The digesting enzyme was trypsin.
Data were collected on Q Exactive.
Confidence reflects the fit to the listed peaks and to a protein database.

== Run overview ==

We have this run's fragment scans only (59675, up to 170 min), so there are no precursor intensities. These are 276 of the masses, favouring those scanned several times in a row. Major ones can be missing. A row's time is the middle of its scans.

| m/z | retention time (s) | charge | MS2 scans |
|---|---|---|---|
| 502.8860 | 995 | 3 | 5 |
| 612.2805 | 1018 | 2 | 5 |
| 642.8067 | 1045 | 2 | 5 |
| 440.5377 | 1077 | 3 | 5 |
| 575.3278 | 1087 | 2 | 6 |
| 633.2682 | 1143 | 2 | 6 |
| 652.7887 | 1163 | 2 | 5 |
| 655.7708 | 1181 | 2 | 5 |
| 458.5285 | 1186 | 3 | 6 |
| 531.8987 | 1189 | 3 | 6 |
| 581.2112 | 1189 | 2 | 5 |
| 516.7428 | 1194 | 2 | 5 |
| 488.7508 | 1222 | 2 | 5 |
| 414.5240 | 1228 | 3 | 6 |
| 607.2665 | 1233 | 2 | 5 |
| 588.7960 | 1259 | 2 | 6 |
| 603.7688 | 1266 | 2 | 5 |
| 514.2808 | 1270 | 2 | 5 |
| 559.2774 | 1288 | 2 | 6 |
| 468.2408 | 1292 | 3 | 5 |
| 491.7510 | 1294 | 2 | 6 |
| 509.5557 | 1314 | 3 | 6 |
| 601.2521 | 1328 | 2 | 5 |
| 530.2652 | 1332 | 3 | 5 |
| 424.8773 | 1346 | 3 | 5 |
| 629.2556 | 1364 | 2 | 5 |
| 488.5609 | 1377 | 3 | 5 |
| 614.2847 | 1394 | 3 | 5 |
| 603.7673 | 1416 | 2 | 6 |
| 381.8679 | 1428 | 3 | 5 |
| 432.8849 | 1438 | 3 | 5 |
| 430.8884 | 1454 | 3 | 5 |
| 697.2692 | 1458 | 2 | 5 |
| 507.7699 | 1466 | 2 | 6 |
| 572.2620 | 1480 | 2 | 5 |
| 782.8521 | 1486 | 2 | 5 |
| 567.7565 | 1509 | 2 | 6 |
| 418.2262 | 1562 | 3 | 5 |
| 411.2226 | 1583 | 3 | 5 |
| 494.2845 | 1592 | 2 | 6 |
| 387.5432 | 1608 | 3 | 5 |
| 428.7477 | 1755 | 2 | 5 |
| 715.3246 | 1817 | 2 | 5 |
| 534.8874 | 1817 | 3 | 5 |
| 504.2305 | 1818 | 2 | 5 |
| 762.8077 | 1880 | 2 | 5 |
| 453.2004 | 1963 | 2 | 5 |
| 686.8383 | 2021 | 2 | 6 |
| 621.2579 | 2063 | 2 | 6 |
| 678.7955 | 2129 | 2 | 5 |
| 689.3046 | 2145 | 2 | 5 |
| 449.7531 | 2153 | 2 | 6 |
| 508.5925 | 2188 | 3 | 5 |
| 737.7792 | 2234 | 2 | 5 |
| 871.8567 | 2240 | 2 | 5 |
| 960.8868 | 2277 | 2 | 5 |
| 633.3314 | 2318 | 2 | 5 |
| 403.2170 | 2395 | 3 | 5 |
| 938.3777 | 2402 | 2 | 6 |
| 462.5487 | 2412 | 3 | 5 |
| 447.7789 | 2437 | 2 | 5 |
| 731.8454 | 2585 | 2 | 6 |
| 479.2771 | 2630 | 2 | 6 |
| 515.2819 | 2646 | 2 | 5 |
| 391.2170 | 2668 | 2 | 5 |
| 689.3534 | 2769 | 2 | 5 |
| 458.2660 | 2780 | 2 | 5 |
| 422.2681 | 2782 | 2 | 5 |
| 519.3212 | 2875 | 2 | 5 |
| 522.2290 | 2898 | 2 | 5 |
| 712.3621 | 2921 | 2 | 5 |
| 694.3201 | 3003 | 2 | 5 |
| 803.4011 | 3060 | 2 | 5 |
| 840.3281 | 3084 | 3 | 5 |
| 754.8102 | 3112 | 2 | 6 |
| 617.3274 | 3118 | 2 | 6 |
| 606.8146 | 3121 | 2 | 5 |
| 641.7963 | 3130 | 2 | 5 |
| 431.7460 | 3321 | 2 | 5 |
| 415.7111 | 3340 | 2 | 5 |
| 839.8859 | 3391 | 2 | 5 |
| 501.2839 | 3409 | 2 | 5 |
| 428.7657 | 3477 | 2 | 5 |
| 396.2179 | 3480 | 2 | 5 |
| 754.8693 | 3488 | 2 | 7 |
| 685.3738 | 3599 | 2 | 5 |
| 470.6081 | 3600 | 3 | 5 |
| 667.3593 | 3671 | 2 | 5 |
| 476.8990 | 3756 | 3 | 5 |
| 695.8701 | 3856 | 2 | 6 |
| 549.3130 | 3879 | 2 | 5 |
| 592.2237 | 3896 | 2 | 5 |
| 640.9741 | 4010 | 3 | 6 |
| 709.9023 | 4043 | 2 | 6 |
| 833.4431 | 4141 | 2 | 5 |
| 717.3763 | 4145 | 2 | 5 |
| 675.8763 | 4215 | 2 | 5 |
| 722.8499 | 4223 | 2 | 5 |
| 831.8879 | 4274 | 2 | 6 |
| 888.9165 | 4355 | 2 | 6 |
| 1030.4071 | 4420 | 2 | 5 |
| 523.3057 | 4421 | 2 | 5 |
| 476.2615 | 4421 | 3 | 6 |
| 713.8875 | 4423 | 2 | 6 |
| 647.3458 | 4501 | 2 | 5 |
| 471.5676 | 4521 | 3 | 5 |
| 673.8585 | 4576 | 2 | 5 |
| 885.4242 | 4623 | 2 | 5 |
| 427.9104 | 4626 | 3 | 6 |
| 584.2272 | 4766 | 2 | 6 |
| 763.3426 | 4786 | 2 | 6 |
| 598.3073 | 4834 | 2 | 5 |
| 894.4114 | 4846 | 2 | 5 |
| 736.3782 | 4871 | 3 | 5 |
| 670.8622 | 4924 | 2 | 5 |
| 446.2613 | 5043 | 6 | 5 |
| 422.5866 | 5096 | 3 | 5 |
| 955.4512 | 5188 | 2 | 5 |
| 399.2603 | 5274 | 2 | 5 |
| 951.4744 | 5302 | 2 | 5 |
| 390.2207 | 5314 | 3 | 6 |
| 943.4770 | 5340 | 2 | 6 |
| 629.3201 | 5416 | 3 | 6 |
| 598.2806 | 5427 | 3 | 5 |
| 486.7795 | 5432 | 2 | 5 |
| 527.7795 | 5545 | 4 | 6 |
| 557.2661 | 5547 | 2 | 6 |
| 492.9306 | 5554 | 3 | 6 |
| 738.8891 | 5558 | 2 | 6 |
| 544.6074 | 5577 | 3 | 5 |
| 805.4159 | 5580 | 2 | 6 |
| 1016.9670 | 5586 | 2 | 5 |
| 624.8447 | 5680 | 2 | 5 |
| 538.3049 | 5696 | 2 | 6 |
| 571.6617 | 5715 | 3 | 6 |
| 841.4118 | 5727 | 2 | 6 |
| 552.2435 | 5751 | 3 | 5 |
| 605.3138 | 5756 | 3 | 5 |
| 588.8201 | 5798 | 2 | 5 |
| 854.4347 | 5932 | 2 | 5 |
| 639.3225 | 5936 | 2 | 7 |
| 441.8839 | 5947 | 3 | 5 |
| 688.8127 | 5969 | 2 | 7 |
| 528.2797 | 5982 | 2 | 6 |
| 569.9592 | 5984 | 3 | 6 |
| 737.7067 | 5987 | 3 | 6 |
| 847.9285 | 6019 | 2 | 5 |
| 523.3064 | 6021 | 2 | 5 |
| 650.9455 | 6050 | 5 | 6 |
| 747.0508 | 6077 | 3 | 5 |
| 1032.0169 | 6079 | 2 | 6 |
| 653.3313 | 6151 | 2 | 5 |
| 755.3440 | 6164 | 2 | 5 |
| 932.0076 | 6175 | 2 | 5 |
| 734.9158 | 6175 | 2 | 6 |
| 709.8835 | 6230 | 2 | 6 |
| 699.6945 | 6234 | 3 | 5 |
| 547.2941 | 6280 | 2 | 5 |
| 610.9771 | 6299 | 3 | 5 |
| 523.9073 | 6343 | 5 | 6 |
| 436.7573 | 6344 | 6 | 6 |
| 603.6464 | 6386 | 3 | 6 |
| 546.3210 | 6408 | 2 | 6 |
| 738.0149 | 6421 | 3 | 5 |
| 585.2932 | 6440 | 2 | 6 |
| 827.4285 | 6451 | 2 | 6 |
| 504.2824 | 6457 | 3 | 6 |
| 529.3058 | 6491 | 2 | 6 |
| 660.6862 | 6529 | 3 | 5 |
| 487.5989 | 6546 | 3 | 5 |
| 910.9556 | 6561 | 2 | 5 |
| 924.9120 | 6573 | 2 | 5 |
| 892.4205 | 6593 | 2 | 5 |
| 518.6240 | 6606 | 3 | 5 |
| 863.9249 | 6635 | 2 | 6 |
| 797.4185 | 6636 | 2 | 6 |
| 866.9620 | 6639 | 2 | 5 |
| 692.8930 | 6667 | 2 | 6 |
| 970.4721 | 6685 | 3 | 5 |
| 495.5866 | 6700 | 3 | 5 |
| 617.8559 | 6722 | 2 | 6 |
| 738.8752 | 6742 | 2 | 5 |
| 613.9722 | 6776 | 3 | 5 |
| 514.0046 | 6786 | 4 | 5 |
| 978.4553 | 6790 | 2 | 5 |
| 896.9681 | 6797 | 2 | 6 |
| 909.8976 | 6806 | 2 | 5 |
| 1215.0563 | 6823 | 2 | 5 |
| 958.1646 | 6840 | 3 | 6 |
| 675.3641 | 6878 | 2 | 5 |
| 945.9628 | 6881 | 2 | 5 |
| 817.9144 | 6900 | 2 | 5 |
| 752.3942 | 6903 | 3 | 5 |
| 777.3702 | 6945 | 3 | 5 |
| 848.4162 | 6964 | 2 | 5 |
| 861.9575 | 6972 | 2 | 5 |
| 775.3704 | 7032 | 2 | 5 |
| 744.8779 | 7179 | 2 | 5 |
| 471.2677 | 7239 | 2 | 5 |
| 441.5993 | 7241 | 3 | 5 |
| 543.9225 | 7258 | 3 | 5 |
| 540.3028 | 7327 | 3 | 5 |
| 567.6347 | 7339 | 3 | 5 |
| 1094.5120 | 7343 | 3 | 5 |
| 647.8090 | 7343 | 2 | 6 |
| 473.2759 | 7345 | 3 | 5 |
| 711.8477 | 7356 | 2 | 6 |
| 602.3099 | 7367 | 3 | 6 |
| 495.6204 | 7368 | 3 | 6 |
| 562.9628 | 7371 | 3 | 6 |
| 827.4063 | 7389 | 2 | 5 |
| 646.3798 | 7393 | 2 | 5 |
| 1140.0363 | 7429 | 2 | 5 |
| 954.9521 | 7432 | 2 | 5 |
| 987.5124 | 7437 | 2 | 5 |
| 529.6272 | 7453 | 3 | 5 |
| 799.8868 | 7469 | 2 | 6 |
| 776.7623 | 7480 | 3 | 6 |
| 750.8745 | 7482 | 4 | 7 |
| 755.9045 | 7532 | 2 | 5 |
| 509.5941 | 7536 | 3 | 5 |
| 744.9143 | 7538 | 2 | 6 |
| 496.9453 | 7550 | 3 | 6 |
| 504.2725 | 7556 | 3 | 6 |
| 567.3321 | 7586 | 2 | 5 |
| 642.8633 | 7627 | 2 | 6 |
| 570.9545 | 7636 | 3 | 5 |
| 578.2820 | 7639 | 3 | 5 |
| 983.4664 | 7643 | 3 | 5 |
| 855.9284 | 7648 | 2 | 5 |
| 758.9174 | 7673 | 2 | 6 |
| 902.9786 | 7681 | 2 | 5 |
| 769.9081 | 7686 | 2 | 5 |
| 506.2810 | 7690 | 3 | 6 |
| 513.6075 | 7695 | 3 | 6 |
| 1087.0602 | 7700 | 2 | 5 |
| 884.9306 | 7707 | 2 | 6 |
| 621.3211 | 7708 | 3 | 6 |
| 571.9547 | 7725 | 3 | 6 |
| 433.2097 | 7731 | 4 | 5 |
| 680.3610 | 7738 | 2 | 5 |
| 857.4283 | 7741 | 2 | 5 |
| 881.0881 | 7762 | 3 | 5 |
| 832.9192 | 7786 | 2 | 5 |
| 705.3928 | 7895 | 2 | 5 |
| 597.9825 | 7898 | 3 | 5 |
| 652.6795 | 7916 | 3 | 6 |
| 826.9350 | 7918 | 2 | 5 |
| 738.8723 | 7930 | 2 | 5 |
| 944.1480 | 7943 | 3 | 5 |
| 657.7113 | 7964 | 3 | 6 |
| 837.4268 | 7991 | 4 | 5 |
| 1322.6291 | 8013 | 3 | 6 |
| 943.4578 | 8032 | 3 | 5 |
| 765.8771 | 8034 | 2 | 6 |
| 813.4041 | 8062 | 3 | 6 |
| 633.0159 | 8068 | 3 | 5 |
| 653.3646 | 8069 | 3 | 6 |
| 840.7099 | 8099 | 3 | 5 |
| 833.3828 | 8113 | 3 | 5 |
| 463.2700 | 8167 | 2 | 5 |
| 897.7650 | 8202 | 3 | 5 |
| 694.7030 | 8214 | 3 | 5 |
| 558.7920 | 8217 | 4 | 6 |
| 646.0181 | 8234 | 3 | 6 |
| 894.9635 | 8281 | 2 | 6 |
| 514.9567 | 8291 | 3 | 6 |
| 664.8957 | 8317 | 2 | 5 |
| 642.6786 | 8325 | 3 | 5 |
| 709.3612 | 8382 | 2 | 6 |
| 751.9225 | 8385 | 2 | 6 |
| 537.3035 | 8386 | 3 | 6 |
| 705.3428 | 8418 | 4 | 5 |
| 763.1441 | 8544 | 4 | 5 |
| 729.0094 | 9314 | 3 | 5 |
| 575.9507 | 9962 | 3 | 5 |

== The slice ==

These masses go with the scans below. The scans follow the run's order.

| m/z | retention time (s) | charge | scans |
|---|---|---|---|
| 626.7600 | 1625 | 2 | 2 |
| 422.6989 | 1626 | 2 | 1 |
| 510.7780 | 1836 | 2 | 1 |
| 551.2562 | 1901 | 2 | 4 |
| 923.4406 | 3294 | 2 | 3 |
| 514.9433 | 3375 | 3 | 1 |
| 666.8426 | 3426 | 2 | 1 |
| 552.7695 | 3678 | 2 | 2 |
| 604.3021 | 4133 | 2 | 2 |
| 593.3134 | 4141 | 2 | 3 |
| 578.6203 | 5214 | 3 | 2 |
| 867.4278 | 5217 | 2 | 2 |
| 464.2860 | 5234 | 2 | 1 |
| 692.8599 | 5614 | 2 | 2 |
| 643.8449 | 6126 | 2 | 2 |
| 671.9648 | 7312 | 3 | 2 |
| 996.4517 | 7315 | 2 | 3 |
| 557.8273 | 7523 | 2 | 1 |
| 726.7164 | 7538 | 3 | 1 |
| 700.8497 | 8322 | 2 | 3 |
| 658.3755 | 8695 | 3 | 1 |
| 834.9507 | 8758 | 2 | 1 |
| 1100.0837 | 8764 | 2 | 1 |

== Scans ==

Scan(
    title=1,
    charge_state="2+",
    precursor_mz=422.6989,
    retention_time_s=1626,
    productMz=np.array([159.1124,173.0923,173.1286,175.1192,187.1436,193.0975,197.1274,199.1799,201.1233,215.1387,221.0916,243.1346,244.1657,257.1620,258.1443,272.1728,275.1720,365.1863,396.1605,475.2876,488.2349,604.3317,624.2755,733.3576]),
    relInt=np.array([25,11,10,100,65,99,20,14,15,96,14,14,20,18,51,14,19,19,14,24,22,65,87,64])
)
Peaks accounted for: nothing assigned
Peptide: no confident match

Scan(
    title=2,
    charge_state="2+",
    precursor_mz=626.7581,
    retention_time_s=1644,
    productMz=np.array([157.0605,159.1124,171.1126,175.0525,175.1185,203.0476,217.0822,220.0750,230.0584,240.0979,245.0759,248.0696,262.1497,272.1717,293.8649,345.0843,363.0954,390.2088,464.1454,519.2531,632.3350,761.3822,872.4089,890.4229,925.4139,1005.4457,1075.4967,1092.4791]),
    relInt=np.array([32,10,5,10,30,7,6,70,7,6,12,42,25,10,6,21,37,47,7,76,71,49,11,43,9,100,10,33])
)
Peaks accounted for: 175.1185 y1; 217.0822 internal DE-CO; 220.0750 a2; 230.0584 b2-H2O; 245.0759 internal DE; 248.0696 b2; 262.1497 y2; 345.0843 b3-H2O; 363.0954 b3; 390.2088 y3; 519.2531 y4; 632.3350 y5; 761.3822 y6; 872.4089 y7-H2O; 890.4229 y7; 1005.4457 y8; 1092.4791 y9
Peptide: C[Carbamidomethyl]SDEELEQSR (very strong)

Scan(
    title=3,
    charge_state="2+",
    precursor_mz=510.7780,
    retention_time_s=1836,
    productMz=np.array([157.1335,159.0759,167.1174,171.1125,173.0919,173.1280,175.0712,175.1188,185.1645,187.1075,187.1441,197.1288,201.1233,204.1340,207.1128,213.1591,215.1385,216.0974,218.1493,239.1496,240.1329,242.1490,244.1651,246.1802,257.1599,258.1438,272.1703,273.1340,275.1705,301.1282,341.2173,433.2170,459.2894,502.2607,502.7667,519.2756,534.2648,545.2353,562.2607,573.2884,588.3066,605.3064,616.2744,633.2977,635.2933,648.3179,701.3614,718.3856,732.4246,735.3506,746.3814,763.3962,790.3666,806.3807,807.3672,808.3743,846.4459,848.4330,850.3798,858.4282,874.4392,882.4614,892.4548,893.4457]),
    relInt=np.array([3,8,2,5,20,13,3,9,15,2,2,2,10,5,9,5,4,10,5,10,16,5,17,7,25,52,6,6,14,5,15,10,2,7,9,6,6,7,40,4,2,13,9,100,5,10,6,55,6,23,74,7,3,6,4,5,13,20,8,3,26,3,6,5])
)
Peaks accounted for: 242.1490 internal IQ; 257.1599 y2-H2O; 258.1438 y2-NH3; 275.1705 y2; 433.2170 b3; 459.2894 y4; 502.2607 parent-NH3 2+; 502.7667 parent-NH3 2+ isotope; 534.2648 a4; 545.2353 b4-NH3; 562.2607 b4; 605.3064 a5; 616.2744 b5-NH3; 633.2977 b5; 718.3856 a6; 746.3814 b6; 846.4459 a7; 874.4392 b7
Peptide: RFEEAIQK (strong)

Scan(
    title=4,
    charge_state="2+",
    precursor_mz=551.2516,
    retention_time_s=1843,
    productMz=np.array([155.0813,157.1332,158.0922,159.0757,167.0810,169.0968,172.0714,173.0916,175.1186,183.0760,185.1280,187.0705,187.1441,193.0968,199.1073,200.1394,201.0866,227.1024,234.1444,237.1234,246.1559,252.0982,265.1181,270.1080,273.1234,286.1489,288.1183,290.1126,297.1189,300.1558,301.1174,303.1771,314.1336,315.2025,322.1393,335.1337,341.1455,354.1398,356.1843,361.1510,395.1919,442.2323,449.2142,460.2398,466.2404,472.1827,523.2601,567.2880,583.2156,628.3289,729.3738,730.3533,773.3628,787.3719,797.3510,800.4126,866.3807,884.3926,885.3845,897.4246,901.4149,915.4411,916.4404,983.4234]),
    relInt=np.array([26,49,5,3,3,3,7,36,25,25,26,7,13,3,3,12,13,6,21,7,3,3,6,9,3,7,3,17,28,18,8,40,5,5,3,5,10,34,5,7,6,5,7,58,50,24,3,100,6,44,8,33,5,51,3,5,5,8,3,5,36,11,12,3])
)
Peaks accounted for: 158.0922 y1-NH3; 172.0714 internal NG; 173.0916 a2; 175.1186 y1; 183.0760 b2-H2O; 201.0866 b2; 237.1234 internal YT-CO; 246.1559 y2; 265.1181 internal YT; 286.1489 y3-NH3; 297.1189 b3-H2O; 303.1771 y3; 322.1393 internal GYT; 335.1337 internal NGY; 354.1398 b4-H2O; 449.2142 y4-NH3; 466.2404 y4; 567.2880 y5; 730.3533 y6; 787.3719 y7; 884.3926 y8-NH3; 901.4149 y8
Peptide: EANGYTYGAR (very strong)

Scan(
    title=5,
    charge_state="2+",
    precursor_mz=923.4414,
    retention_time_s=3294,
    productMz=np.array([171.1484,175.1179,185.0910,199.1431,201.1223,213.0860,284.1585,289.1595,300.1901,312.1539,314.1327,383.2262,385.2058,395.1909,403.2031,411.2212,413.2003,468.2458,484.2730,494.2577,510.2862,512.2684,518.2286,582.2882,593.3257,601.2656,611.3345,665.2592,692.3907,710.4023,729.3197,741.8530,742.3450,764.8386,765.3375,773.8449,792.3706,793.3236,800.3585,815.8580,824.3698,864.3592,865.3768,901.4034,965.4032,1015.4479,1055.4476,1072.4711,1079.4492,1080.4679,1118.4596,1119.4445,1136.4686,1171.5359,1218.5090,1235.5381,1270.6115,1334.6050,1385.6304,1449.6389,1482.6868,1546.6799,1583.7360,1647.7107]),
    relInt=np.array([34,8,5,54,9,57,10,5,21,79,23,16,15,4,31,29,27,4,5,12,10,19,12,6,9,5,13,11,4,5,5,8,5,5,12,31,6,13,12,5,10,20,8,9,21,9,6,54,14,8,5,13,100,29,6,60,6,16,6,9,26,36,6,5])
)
Peaks accounted for: nothing assigned
Peptide: unassigned

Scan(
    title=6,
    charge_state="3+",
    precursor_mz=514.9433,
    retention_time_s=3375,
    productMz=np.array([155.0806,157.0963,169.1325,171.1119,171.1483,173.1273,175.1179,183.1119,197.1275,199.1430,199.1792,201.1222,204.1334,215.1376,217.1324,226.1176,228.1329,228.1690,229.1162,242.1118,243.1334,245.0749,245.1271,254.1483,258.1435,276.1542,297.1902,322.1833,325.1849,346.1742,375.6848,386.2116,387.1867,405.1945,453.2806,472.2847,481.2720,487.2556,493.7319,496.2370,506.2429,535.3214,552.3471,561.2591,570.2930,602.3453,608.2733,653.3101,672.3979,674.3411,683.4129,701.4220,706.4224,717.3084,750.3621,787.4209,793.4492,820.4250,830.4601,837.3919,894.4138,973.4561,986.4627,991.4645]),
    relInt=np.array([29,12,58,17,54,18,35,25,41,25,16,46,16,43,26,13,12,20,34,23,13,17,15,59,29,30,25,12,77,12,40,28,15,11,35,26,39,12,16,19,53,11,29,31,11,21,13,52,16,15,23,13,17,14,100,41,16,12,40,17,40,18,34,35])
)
Peaks accounted for: 204.1334 b4-NH3 2+; 226.1176 internal GAP; 228.1329 internal VGA; 228.1690 b2; 242.1118 internal PGS; 254.1483 internal PVG; 258.1435 y2-H2O; 276.1542 y2; 325.1849 internal PVGA; 346.1742 internal PFT; 375.6848 y6 2+; 387.1867 y3-H2O; 405.1945 y3; 496.2370 y9 2+; 506.2429 y4; 535.3214 b6-NH3; 552.3471 b6; 653.3101 y5; 706.4224 b8; 750.3621 y6; 793.4492 b9; 837.3919 y7; 894.4138 y8; 973.4561 y9-H2O; 991.4645 y9
Peptide: VKPVGAPGSPFTEEK (very strong)

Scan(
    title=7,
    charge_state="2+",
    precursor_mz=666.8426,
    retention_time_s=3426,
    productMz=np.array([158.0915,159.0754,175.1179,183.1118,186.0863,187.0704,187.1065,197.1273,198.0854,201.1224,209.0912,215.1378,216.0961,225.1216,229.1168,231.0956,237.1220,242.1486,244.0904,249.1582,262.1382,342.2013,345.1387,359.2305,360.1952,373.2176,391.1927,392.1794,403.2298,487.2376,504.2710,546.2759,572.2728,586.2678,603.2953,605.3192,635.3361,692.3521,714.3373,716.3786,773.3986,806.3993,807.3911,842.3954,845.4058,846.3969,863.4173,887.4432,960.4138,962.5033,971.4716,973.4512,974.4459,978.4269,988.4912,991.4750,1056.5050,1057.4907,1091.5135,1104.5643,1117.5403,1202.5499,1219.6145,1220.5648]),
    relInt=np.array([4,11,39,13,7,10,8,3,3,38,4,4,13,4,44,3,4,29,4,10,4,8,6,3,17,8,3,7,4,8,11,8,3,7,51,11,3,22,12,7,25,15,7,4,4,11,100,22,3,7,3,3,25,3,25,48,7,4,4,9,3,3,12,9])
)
Peaks accounted for: 158.0915 y1-NH3; 175.1179 y1; 186.0863 internal QG; 197.1273 internal TL-H2O; 201.1224 a2; 215.1378 internal TL; 229.1168 b2; 242.1486 internal IQ; 342.2013 b3; 403.2298 y3; 487.2376 y9-H2O 2+; 504.2710 y4; 605.3192 y5; 692.3521 y6; 806.3993 y7; 845.4058 y8-H2O; 846.3969 y8-NH3; 863.4173 y8; 973.4512 y9-H2O; 974.4459 y9-NH3; 991.4750 y9; 1104.5643 y10; 1202.5499 y11-NH3
Peptide: IDIQGNSTTLDR (very strong)

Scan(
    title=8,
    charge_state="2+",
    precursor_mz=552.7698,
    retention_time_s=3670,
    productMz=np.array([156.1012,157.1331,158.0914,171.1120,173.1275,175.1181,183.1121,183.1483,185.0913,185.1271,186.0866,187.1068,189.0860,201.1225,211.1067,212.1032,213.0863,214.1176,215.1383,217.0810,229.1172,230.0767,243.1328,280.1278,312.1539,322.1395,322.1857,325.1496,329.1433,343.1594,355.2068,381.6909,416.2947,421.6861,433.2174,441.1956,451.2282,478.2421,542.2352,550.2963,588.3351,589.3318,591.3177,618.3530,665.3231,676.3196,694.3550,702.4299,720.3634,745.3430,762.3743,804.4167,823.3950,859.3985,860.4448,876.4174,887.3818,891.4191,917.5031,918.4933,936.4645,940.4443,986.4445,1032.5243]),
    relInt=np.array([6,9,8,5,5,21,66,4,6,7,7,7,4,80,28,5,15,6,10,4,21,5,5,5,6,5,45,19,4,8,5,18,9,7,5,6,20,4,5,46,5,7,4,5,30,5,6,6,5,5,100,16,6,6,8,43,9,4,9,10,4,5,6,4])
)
Peaks accounted for: 158.0914 y1-NH3; 175.1181 y1; 185.0913 internal PD-CO; 201.1225 a2; 211.1067 b2-H2O; 212.1032 internal NP; 213.0863 internal PD; 214.1176 internal VN; 229.1172 b2; 312.1539 internal PDV; 322.1857 y2; 325.1496 b3-H2O; 343.1594 b3; 381.6909 y6 2+; 433.2174 y3-H2O; 441.1956 internal PDVE; 451.2282 y3; 550.2963 y4; 665.3231 y5; 745.3430 y6-NH3; 762.3743 y6; 859.3985 y7-NH3; 876.4174 y7
Peptide: EVNPDVEFR (very strong)

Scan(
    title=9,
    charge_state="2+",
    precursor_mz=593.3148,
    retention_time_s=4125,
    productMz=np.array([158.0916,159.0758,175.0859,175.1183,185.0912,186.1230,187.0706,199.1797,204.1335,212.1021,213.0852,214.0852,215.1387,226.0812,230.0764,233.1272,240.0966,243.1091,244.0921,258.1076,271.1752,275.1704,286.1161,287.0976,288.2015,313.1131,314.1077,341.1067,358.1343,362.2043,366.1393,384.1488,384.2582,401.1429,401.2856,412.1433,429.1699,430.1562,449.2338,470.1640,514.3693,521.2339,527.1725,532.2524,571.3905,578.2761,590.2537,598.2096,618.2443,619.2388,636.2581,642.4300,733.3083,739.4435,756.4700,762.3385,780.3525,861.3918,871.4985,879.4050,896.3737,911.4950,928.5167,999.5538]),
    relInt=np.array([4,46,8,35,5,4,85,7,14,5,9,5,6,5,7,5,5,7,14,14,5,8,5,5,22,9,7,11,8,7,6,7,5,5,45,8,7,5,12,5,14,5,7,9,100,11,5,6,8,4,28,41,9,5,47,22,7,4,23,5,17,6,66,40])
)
Peaks accounted for: 158.0916 y1-NH3; 159.0758 a2; 175.1183 y1; 187.0706 b2; 230.0764 internal DN; 240.0966 b3-H2O; 243.1091 internal NAG; 244.0921 internal AGD; 258.1076 b3; 271.1752 y2-NH3; 287.0976 internal GDN; 288.2015 y2; 358.1343 internal AGDN; 384.2582 y3-NH3; 401.2856 y3; 412.1433 b5-H2O; 430.1562 b5; 514.3693 y4; 527.1725 b6-NH3; 571.3905 y5; 598.2096 b7-NH3; 642.4300 y6; 739.4435 y7-NH3; 756.4700 y7; 871.4985 y8; 911.4950 y9-NH3; 928.5167 y9; 999.5538 y10
Peptide: GEAGDNAGILLR (very strong)

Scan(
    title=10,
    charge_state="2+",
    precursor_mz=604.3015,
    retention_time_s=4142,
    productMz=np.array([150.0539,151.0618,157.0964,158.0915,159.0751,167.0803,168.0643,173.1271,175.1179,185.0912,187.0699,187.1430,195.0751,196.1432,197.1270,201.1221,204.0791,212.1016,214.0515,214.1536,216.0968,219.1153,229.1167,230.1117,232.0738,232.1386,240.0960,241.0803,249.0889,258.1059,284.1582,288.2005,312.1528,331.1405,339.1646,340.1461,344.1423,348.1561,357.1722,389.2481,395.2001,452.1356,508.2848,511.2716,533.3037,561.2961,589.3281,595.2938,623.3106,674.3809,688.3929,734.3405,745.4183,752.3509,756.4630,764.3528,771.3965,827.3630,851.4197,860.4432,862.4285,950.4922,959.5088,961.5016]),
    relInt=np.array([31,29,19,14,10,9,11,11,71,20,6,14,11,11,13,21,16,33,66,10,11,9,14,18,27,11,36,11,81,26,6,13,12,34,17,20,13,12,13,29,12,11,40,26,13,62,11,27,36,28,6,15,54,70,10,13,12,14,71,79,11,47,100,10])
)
Peaks accounted for: 158.0915 y1-NH3; 159.0751 a2; 175.1179 y1; 187.0699 b2; 230.1117 a3; 240.0960 b3-H2O; 258.1059 b3; 288.2005 y2; 452.1356 b5; 511.2716 y10 2+; 595.2938 parent-H2O 2+; 756.4630 y7; 950.4922 y9
Peptide: GEAGDNAGILLR with a sodium ion in place of a proton (+21.982 Da) (unlocalised) (very weak)

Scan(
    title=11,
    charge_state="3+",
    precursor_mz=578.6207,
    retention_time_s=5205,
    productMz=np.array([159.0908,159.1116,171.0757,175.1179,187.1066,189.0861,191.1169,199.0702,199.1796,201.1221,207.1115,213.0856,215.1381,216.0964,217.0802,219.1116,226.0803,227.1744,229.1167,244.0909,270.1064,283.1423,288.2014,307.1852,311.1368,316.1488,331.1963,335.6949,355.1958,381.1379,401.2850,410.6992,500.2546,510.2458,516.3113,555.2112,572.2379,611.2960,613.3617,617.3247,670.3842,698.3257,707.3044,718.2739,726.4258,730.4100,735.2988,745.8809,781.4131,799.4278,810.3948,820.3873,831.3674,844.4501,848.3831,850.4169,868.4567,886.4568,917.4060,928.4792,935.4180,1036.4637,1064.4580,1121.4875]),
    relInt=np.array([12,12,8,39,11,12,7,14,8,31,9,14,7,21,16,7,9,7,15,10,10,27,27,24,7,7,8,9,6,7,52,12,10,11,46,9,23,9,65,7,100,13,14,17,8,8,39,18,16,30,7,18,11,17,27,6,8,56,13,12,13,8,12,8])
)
Peaks accounted for: 175.1179 y1; 189.0861 internal SQ[Deamidated]-CO; 199.0702 internal SQ[Deamidated]-H2O; 199.1796 internal IL-CO; 201.1221 internal LS; 213.0856 internal PD; 216.0964 a2; 217.0802 internal SQ[Deamidated]; 226.0803 b2-H2O; 227.1744 internal IL; 229.1167 internal DI; 244.0909 b2; 270.1064 internal GPD; 288.2014 y2; 307.1852 y5 2+; 335.6949 y6 2+; 401.2850 y3; 516.3113 y4; 555.2112 b5-NH3; 572.2379 b5; 613.3617 y5; 670.3842 y6; 707.3044 a6; 718.2739 b6-NH3; 735.2988 b6; 745.8809 y13 2+; 781.4131 y7-H2O; 799.4278 y7; 810.3948 y14 2+; 820.3873 a7; 831.3674 b7-NH3; 848.3831 b7; 868.4567 y8-H2O; 886.4568 y8; 917.4060 b8-H2O; 935.4180 b8; 1036.4637 a9; 1064.4580 b9; 1121.4875 b10
Peptide: NEGRDYLSQ[Deamidated]GPDILR (very strong)

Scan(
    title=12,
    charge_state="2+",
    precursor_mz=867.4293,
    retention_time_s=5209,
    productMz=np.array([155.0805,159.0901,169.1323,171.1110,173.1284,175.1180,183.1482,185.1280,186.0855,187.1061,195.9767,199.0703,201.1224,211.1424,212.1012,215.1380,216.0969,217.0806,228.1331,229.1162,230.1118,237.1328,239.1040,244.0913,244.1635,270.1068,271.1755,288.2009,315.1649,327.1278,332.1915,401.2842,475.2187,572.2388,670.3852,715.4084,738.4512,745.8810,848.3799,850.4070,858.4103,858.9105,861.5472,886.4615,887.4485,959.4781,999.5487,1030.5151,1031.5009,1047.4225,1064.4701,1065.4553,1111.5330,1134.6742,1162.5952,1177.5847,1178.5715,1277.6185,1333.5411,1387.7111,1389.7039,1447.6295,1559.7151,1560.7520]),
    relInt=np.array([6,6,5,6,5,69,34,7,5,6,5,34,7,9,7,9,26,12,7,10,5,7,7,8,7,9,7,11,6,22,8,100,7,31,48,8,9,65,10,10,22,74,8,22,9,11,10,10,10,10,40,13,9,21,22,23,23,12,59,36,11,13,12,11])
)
Same neutral mass as scan 11, in a different charge state and at about the same time. The peaks in common include scan 11's b7, b9, y1, y2, y3, y6, y8 and y13 2+.
Peaks accounted for: 155.0805 internal GP; 173.1284 internal LS-CO; 175.1180 y1; 199.0703 internal SQ[Deamidated]-H2O; 201.1224 internal LS; 216.0969 a2; 217.0806 internal SQ[Deamidated]; 229.1162 internal DI; 244.0913 b2; 270.1068 internal GPD; 271.1755 y2-NH3; 288.2009 y2; 401.2842 y3; 572.2388 b5; 670.3852 y6; 745.8810 y13 2+; 848.3799 b7; 858.4103 parent-H2O 2+; 858.9105 parent-NH3 2+; 886.4615 y8; 999.5487 y9; 1047.4225 b9-NH3; 1064.4701 b9; 1162.5952 y10; 1277.6185 y11; 1333.5411 b12; 1559.7151 b14
Peptide: NEGRDYLSQ[Deamidated]GPDILR (very strong)

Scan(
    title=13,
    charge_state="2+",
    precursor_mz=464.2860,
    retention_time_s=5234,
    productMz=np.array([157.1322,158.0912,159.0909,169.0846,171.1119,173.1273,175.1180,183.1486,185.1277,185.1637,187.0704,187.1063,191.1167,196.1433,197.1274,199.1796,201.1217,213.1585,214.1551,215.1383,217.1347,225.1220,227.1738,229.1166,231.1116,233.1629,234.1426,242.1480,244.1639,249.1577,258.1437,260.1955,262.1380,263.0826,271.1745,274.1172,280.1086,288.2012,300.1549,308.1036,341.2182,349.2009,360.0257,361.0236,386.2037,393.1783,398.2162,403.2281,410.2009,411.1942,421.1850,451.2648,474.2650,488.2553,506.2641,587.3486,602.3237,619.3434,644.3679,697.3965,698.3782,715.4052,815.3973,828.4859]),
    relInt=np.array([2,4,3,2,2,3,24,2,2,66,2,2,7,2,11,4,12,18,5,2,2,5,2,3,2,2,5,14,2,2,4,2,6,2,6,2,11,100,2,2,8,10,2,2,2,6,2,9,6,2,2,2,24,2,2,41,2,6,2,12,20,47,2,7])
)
Peaks accounted for: nothing assigned
Peptide: no confident match

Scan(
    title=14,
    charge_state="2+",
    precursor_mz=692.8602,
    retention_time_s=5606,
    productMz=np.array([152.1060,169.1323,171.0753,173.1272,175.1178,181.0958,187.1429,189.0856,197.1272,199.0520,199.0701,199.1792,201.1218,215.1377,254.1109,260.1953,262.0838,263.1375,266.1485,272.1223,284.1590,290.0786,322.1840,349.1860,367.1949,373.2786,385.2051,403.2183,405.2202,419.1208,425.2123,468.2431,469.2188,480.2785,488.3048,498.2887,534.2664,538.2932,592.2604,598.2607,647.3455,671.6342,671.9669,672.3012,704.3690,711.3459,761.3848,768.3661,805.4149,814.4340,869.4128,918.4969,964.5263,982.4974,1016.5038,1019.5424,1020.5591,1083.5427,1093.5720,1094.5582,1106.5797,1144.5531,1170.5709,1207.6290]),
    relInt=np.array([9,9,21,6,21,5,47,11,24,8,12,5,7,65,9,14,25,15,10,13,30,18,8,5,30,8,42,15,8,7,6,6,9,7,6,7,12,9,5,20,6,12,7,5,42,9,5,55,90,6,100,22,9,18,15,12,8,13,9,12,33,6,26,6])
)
Peaks accounted for: 171.0753 internal TS-H2O; 175.1178 y1; 187.1429 a2; 189.0856 internal TS; 197.1272 b2-H2O; 215.1377 b2; 284.1590 b3-H2O; 322.1840 y2; 385.2051 b4-H2O; 403.2183 b4; 405.2202 y3-CH4SO; 469.2188 y3; 498.2887 b5-H2O; 534.2664 y4-CH4SO; 598.2607 y4; 647.3455 y5-CH4SO; 704.3690 y6-CH4SO; 711.3459 y5; 768.3661 y6; 805.4149 y7-CH4SO; 869.4128 y7; 918.4969 y8-CH4SO; 982.4974 y8; 1019.5424 y9-CH4SO; 1083.5427 y9; 1106.5797 y10-CH4SO; 1170.5709 y10; 1207.6290 y11-CH4SO
Peptide: LTSTITGIEM[Oxidation]FR (very strong)

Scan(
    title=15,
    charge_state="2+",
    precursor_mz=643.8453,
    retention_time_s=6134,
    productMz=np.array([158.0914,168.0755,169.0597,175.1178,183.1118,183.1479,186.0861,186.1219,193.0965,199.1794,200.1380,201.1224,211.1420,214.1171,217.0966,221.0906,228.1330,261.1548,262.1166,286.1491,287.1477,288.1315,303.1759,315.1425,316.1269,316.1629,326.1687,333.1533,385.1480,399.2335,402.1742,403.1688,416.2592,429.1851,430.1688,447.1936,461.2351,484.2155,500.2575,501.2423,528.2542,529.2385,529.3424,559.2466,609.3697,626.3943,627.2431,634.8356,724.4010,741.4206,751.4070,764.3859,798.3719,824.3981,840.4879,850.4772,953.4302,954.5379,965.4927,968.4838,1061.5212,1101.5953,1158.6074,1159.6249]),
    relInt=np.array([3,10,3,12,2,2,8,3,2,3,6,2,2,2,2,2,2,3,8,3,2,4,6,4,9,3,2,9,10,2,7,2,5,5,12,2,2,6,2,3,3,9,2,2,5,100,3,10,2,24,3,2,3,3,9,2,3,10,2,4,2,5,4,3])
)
Peaks accounted for: 158.0914 a2; 168.0755 b2-H2O; 169.0597 b2-NH3; 175.1178 y1; 183.1479 internal PL-CO; 186.0861 b2; 186.1219 internal NV-CO; 211.1420 internal PL; 214.1171 internal NV; 262.1166 internal FN; 286.1491 y2-NH3; 303.1759 y2; 315.1425 b3-H2O; 316.1269 b3-NH3; 326.1687 internal DPL; 333.1533 b3; 399.2335 y3-NH3; 416.2592 y3; 429.1851 b4-H2O; 430.1688 b4-NH3; 447.1936 b4; 528.2542 b5-H2O; 529.2385 b5-NH3; 529.3424 y4; 609.3697 y5-NH3; 626.3943 y5; 634.8356 parent-H2O 2+; 724.4010 y6-NH3; 741.4206 y6; 840.4879 y7; 954.5379 y8; 1101.5953 y9
Peptide: QGFNVDPLLQR (very strong)

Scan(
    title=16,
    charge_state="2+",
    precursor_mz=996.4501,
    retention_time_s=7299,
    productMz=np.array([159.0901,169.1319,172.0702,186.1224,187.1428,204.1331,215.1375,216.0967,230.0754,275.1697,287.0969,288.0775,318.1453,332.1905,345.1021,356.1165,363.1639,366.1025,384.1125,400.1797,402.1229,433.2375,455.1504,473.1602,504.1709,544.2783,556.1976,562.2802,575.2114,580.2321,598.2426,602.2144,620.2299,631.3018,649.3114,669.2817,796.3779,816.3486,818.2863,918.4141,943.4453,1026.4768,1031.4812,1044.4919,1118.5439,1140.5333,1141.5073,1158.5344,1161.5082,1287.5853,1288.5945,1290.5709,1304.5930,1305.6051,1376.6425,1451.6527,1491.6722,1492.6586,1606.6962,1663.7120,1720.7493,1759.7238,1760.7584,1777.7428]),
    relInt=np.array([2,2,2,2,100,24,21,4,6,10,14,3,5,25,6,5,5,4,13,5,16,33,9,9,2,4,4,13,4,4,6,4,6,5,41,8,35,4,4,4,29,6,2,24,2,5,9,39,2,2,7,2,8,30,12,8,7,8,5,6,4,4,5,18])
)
Peaks accounted for: 172.0702 internal GGG; 186.1224 y2-H2O; 187.1428 a2; 204.1331 y2; 215.1375 b2; 216.0967 internal NT; 230.0754 internal GGD; 275.1697 y3; 287.0969 internal GGGD; 332.1905 y4; 345.1021 internal GGDD; 363.1639 internal FNT; 433.2375 y5; 562.2802 y6; 598.2426 b7-H2O; 631.3018 y7-H2O; 649.3114 y7; 669.2817 b8-H2O; 796.3779 y8; 816.3486 b9-H2O; 943.4453 y9; 1026.4768 y10-H2O; 1044.4919 y10; 1140.5333 y11-H2O; 1141.5073 y11-NH3; 1158.5344 y11; 1287.5853 y12-H2O; 1305.6051 y12; 1376.6425 y13; 1491.6722 y14; 1606.6962 y15; 1663.7120 y16; 1777.7428 y18
Peptide: TIGGGDDAFNTFFSETGAGK (very strong)

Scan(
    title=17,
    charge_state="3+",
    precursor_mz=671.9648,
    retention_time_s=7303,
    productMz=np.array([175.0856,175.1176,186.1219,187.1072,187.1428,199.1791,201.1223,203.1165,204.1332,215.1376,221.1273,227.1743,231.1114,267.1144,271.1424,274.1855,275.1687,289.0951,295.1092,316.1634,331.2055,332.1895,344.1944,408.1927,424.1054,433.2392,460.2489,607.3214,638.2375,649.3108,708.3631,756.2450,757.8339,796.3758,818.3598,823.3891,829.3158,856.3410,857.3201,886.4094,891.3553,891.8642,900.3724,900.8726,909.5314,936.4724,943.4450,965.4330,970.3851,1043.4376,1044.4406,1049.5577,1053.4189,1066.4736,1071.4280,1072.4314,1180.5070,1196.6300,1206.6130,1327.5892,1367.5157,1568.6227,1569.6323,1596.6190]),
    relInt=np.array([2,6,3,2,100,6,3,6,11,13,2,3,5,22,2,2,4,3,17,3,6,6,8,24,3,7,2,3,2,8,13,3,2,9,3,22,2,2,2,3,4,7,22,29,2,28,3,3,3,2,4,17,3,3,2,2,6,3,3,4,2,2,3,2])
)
Peaks accounted for: nothing assigned
Peptide: no reliable match

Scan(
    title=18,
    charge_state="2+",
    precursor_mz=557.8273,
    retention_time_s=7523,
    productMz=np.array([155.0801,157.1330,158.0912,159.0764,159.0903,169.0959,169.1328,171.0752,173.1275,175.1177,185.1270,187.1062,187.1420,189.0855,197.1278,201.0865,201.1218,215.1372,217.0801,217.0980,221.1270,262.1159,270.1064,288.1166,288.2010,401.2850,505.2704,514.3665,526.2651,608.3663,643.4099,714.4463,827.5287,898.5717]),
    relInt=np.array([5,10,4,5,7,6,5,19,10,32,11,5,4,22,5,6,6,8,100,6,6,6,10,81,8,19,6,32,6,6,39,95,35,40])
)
Peaks accounted for: 157.1330 internal AL-CO; 158.0912 y1-NH3; 175.1177 y1; 185.1270 internal AL; 189.0855 a2; 201.0865 internal AE; 217.0801 b2; 270.1064 b3-H2O; 288.1166 b3; 288.2010 y2; 401.2850 y3; 514.3665 y4; 643.4099 y5; 714.4463 y6; 827.5287 y7; 898.5717 y8
Peptide: TDALAEILLR (very strong)

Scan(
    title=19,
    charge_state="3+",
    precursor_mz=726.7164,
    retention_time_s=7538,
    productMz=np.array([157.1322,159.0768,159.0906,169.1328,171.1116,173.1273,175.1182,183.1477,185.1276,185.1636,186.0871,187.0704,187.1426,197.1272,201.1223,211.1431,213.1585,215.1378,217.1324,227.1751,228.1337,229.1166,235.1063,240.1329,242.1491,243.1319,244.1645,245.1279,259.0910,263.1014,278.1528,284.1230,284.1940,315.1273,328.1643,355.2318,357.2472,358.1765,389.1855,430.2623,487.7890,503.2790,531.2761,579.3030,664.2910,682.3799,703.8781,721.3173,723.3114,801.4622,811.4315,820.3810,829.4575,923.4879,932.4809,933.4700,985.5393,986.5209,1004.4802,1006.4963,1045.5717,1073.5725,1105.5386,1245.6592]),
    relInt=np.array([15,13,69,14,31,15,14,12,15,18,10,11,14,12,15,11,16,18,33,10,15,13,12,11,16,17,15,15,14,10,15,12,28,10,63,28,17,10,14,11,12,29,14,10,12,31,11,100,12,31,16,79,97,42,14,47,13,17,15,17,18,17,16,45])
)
Peaks accounted for: 173.1273 a2; 201.1223 b2; 278.1528 y2; 284.1940 internal AIV; 315.1273 internal GQE; 389.1855 y3-H2O; 579.3030 b10-NH3 2+; 664.2910 y5; 682.3799 b6; 721.3173 y6; 801.4622 a7; 811.4315 b7-H2O; 820.3810 y7; 829.4575 b7; 933.4700 y8; 1045.5717 a9; 1073.5725 b9; 1105.5386 y10; 1245.6592 b11
Peptide: ISERPVFPFTAIVGQEEMK (very strong)

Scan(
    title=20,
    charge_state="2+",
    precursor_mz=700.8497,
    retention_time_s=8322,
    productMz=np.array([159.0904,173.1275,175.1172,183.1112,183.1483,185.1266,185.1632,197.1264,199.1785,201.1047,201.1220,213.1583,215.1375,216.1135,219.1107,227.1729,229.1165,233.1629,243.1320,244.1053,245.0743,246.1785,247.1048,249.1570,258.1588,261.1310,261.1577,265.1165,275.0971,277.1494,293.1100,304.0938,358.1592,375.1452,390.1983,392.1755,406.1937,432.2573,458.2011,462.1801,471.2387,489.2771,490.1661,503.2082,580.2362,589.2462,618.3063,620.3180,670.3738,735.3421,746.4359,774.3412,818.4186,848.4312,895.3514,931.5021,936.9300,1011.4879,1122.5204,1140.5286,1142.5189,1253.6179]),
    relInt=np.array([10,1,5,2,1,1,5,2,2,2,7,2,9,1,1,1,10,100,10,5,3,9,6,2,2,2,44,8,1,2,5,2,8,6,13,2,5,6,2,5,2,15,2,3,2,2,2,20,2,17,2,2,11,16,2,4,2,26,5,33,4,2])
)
Peaks accounted for: 159.0904 imm W; 201.1220 internal LD-CO; 215.1375 internal LE-CO; 216.1135 internal GW-CO; 229.1165 internal LD; 233.1629 a2; 243.1320 internal LE; 244.1053 internal GW; 246.1785 y2; 261.1577 b2; 265.1165 internal EY-CO; 293.1100 internal EY; 304.0938 internal DMG; 375.1452 internal MGW; 390.1983 b3; 392.1755 internal YLD; 406.1937 internal LEY; 432.2573 y3; 489.2771 y4; 618.3063 y10-H2O 2+; 620.3180 y5; 735.3421 y6; 848.4312 y7; 1011.4879 y8; 1122.5204 y9-H2O; 1140.5286 y9; 1253.6179 y10
Peptide: FLEYLDMGWVK (very strong)

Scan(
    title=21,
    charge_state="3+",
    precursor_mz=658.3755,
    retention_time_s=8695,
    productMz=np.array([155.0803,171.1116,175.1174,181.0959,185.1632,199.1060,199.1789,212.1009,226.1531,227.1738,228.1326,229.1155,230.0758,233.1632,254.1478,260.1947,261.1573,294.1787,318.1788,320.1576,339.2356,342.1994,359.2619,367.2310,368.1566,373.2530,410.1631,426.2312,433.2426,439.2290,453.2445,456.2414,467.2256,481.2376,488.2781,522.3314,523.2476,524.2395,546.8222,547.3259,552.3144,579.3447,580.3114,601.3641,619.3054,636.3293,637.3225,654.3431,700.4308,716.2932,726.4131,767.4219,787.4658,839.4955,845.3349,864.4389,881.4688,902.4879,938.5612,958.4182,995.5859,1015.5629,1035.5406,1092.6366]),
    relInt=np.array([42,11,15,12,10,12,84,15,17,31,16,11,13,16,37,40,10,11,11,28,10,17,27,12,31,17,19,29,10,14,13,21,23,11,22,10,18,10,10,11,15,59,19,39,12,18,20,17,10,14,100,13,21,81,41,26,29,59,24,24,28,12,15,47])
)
Peaks accounted for: 155.0803 internal PG; 171.1116 internal PT-CO; 181.0959 internal PT-H2O; 199.1060 internal PT; 199.1789 a2; 212.1009 internal NP; 227.1738 b2; 228.1326 internal LN; 229.1155 internal ID; 230.0758 internal DN; 233.1632 internal IF-CO; 254.1478 internal PGV; 260.1947 y2; 261.1573 internal IF; 318.1788 internal IFG; 320.1576 internal GYV; 342.1994 b3; 359.2619 y3; 367.2310 internal PGVI; 368.1566 internal FGY; 426.2312 internal NPTL; 433.2426 internal GYVL; 456.2414 b4; 467.2256 internal FGYV; 481.2376 internal IFGY; 546.8222 y10 2+; 547.3259 y10 2+ isotope; 579.3447 y5; 636.3293 b6-H2O; 654.3431 b6; 726.4131 y6; 767.4219 b7; 839.4955 y7; 864.4389 b8-NH3; 881.4688 b8; 938.5612 y8; 995.5859 y9; 1035.5406 b10; 1092.6366 y10
Peptide: IIDNPTLNPGVIFGYVLK (very strong)

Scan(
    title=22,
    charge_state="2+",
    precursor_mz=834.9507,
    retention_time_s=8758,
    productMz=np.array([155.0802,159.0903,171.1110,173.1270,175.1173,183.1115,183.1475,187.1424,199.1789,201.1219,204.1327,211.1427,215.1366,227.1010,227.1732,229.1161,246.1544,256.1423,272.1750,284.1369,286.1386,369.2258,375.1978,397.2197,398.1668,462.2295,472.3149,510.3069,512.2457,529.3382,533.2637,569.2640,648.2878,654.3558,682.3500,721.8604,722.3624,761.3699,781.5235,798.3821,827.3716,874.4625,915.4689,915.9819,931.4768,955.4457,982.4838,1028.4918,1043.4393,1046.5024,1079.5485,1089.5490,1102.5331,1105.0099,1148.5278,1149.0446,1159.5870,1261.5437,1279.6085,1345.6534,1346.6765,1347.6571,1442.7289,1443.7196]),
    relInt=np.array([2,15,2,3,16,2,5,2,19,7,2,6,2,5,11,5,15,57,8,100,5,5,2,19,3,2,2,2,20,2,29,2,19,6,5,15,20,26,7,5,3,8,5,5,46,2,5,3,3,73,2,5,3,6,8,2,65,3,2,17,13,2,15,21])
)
Peaks accounted for: 159.0903 imm W; 171.1110 internal GL; 175.1173 y1; 183.1475 internal LP-CO; 199.1789 a2; 201.1219 internal ID-CO; 211.1427 internal LP; 227.1732 b2; 229.1161 internal ID; 246.1544 y2; 256.1423 internal PW-CO; 284.1369 internal PW; 286.1386 internal IDG; 375.1978 y3; 397.2197 internal LPW; 462.2295 y4; 510.3069 b4; 512.2457 internal PWID; 533.2637 y5; 569.2640 internal PWIDG; 648.2878 y6; 682.3500 internal PWIDGL; 721.8604 y13 2+; 722.3624 y13 2+ isotope; 761.3699 y7; 874.4625 y8; 931.4768 y9; 1028.4918 y10-H2O; 1046.5024 y10; 1159.5870 y11; 1345.6534 y12; 1442.7289 y13
Peptide: LLPWIDGLLDASEAR (very strong)

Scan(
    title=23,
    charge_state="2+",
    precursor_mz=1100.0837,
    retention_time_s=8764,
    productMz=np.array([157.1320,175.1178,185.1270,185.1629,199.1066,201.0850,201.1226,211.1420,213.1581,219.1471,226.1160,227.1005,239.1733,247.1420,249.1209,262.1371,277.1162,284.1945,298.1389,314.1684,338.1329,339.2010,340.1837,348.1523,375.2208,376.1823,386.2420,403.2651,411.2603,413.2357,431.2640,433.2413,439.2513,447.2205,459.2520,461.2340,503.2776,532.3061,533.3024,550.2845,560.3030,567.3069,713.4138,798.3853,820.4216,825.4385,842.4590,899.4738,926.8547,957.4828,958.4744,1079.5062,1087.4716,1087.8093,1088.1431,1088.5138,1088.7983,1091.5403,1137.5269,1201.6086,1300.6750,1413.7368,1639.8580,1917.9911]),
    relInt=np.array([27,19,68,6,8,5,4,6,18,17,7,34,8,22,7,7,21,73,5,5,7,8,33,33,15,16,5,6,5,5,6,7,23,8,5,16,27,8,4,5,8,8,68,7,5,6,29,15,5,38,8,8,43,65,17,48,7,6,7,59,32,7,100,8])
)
Peaks accounted for: 157.1320 a2; 185.1270 b2; 185.1629 internal LV-CO; 199.1066 internal EP-CO; 211.1420 internal PL; 213.1581 internal LV; 219.1471 internal VF-CO; 227.1005 internal EP; 247.1420 internal VF; 249.1209 internal FE-CO; 262.1371 y2; 277.1162 internal FE; 284.1945 b3; 339.2010 internal PLGA; 340.1837 internal PEL; 375.2208 y3; 376.1823 internal VFE; 403.2651 a4; 431.2640 b4; 439.2513 internal PELV; 503.2776 y5; 532.3061 a5; 560.3030 b5; 567.3069 internal PLGALD; 713.4138 y7; 820.4216 y15 2+; 825.4385 y8-NH3; 842.4590 y8; 899.4738 b8; 957.4828 y9; 958.4744 y17 2+; 1088.5138 y10; 1201.6086 y11; 1300.6750 y12; 1413.7368 y13; 1639.8580 y15
Peptide: ALVFEPELVLMDEPLGALDK (very strong)

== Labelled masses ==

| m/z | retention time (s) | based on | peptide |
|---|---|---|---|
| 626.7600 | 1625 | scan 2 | C[Carbamidomethyl]SDEELEQSR |
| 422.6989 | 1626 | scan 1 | not assigned |
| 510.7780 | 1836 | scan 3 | RFEEAIQK |
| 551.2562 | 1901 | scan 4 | EANGYTYGAR |
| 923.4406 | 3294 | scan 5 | not assigned |
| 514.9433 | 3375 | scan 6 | VKPVGAPGSPFTEEK |
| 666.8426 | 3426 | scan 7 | IDIQGNSTTLDR |
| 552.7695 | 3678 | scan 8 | EVNPDVEFR |
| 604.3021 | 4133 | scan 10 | GEAGDNAGILLR plus a sodium ion in place of a proton (+21.982 Da), site not determined (only a guess) |
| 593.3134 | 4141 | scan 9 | GEAGDNAGILLR |
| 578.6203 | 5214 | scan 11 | NEGRDYLSQ[Deamidated]GPDILR |
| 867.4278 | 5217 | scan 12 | NEGRDYLSQ[Deamidated]GPDILR |
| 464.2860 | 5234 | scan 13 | not assigned |
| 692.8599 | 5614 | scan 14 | LTSTITGIEM[Oxidation]FR |
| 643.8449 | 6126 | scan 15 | QGFNVDPLLQR |
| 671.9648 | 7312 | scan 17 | not assigned |
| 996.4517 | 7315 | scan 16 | TIGGGDDAFNTFFSETGAGK |
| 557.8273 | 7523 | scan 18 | TDALAEILLR |
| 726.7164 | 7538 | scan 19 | ISERPVFPFTAIVGQEEMK |
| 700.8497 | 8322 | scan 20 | FLEYLDMGWVK |
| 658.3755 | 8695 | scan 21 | IIDNPTLNPGVIFGYVLK |
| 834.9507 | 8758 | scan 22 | LLPWIDGLLDASEAR |
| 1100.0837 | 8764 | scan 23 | ALVFEPELVLMDEPLGALDK |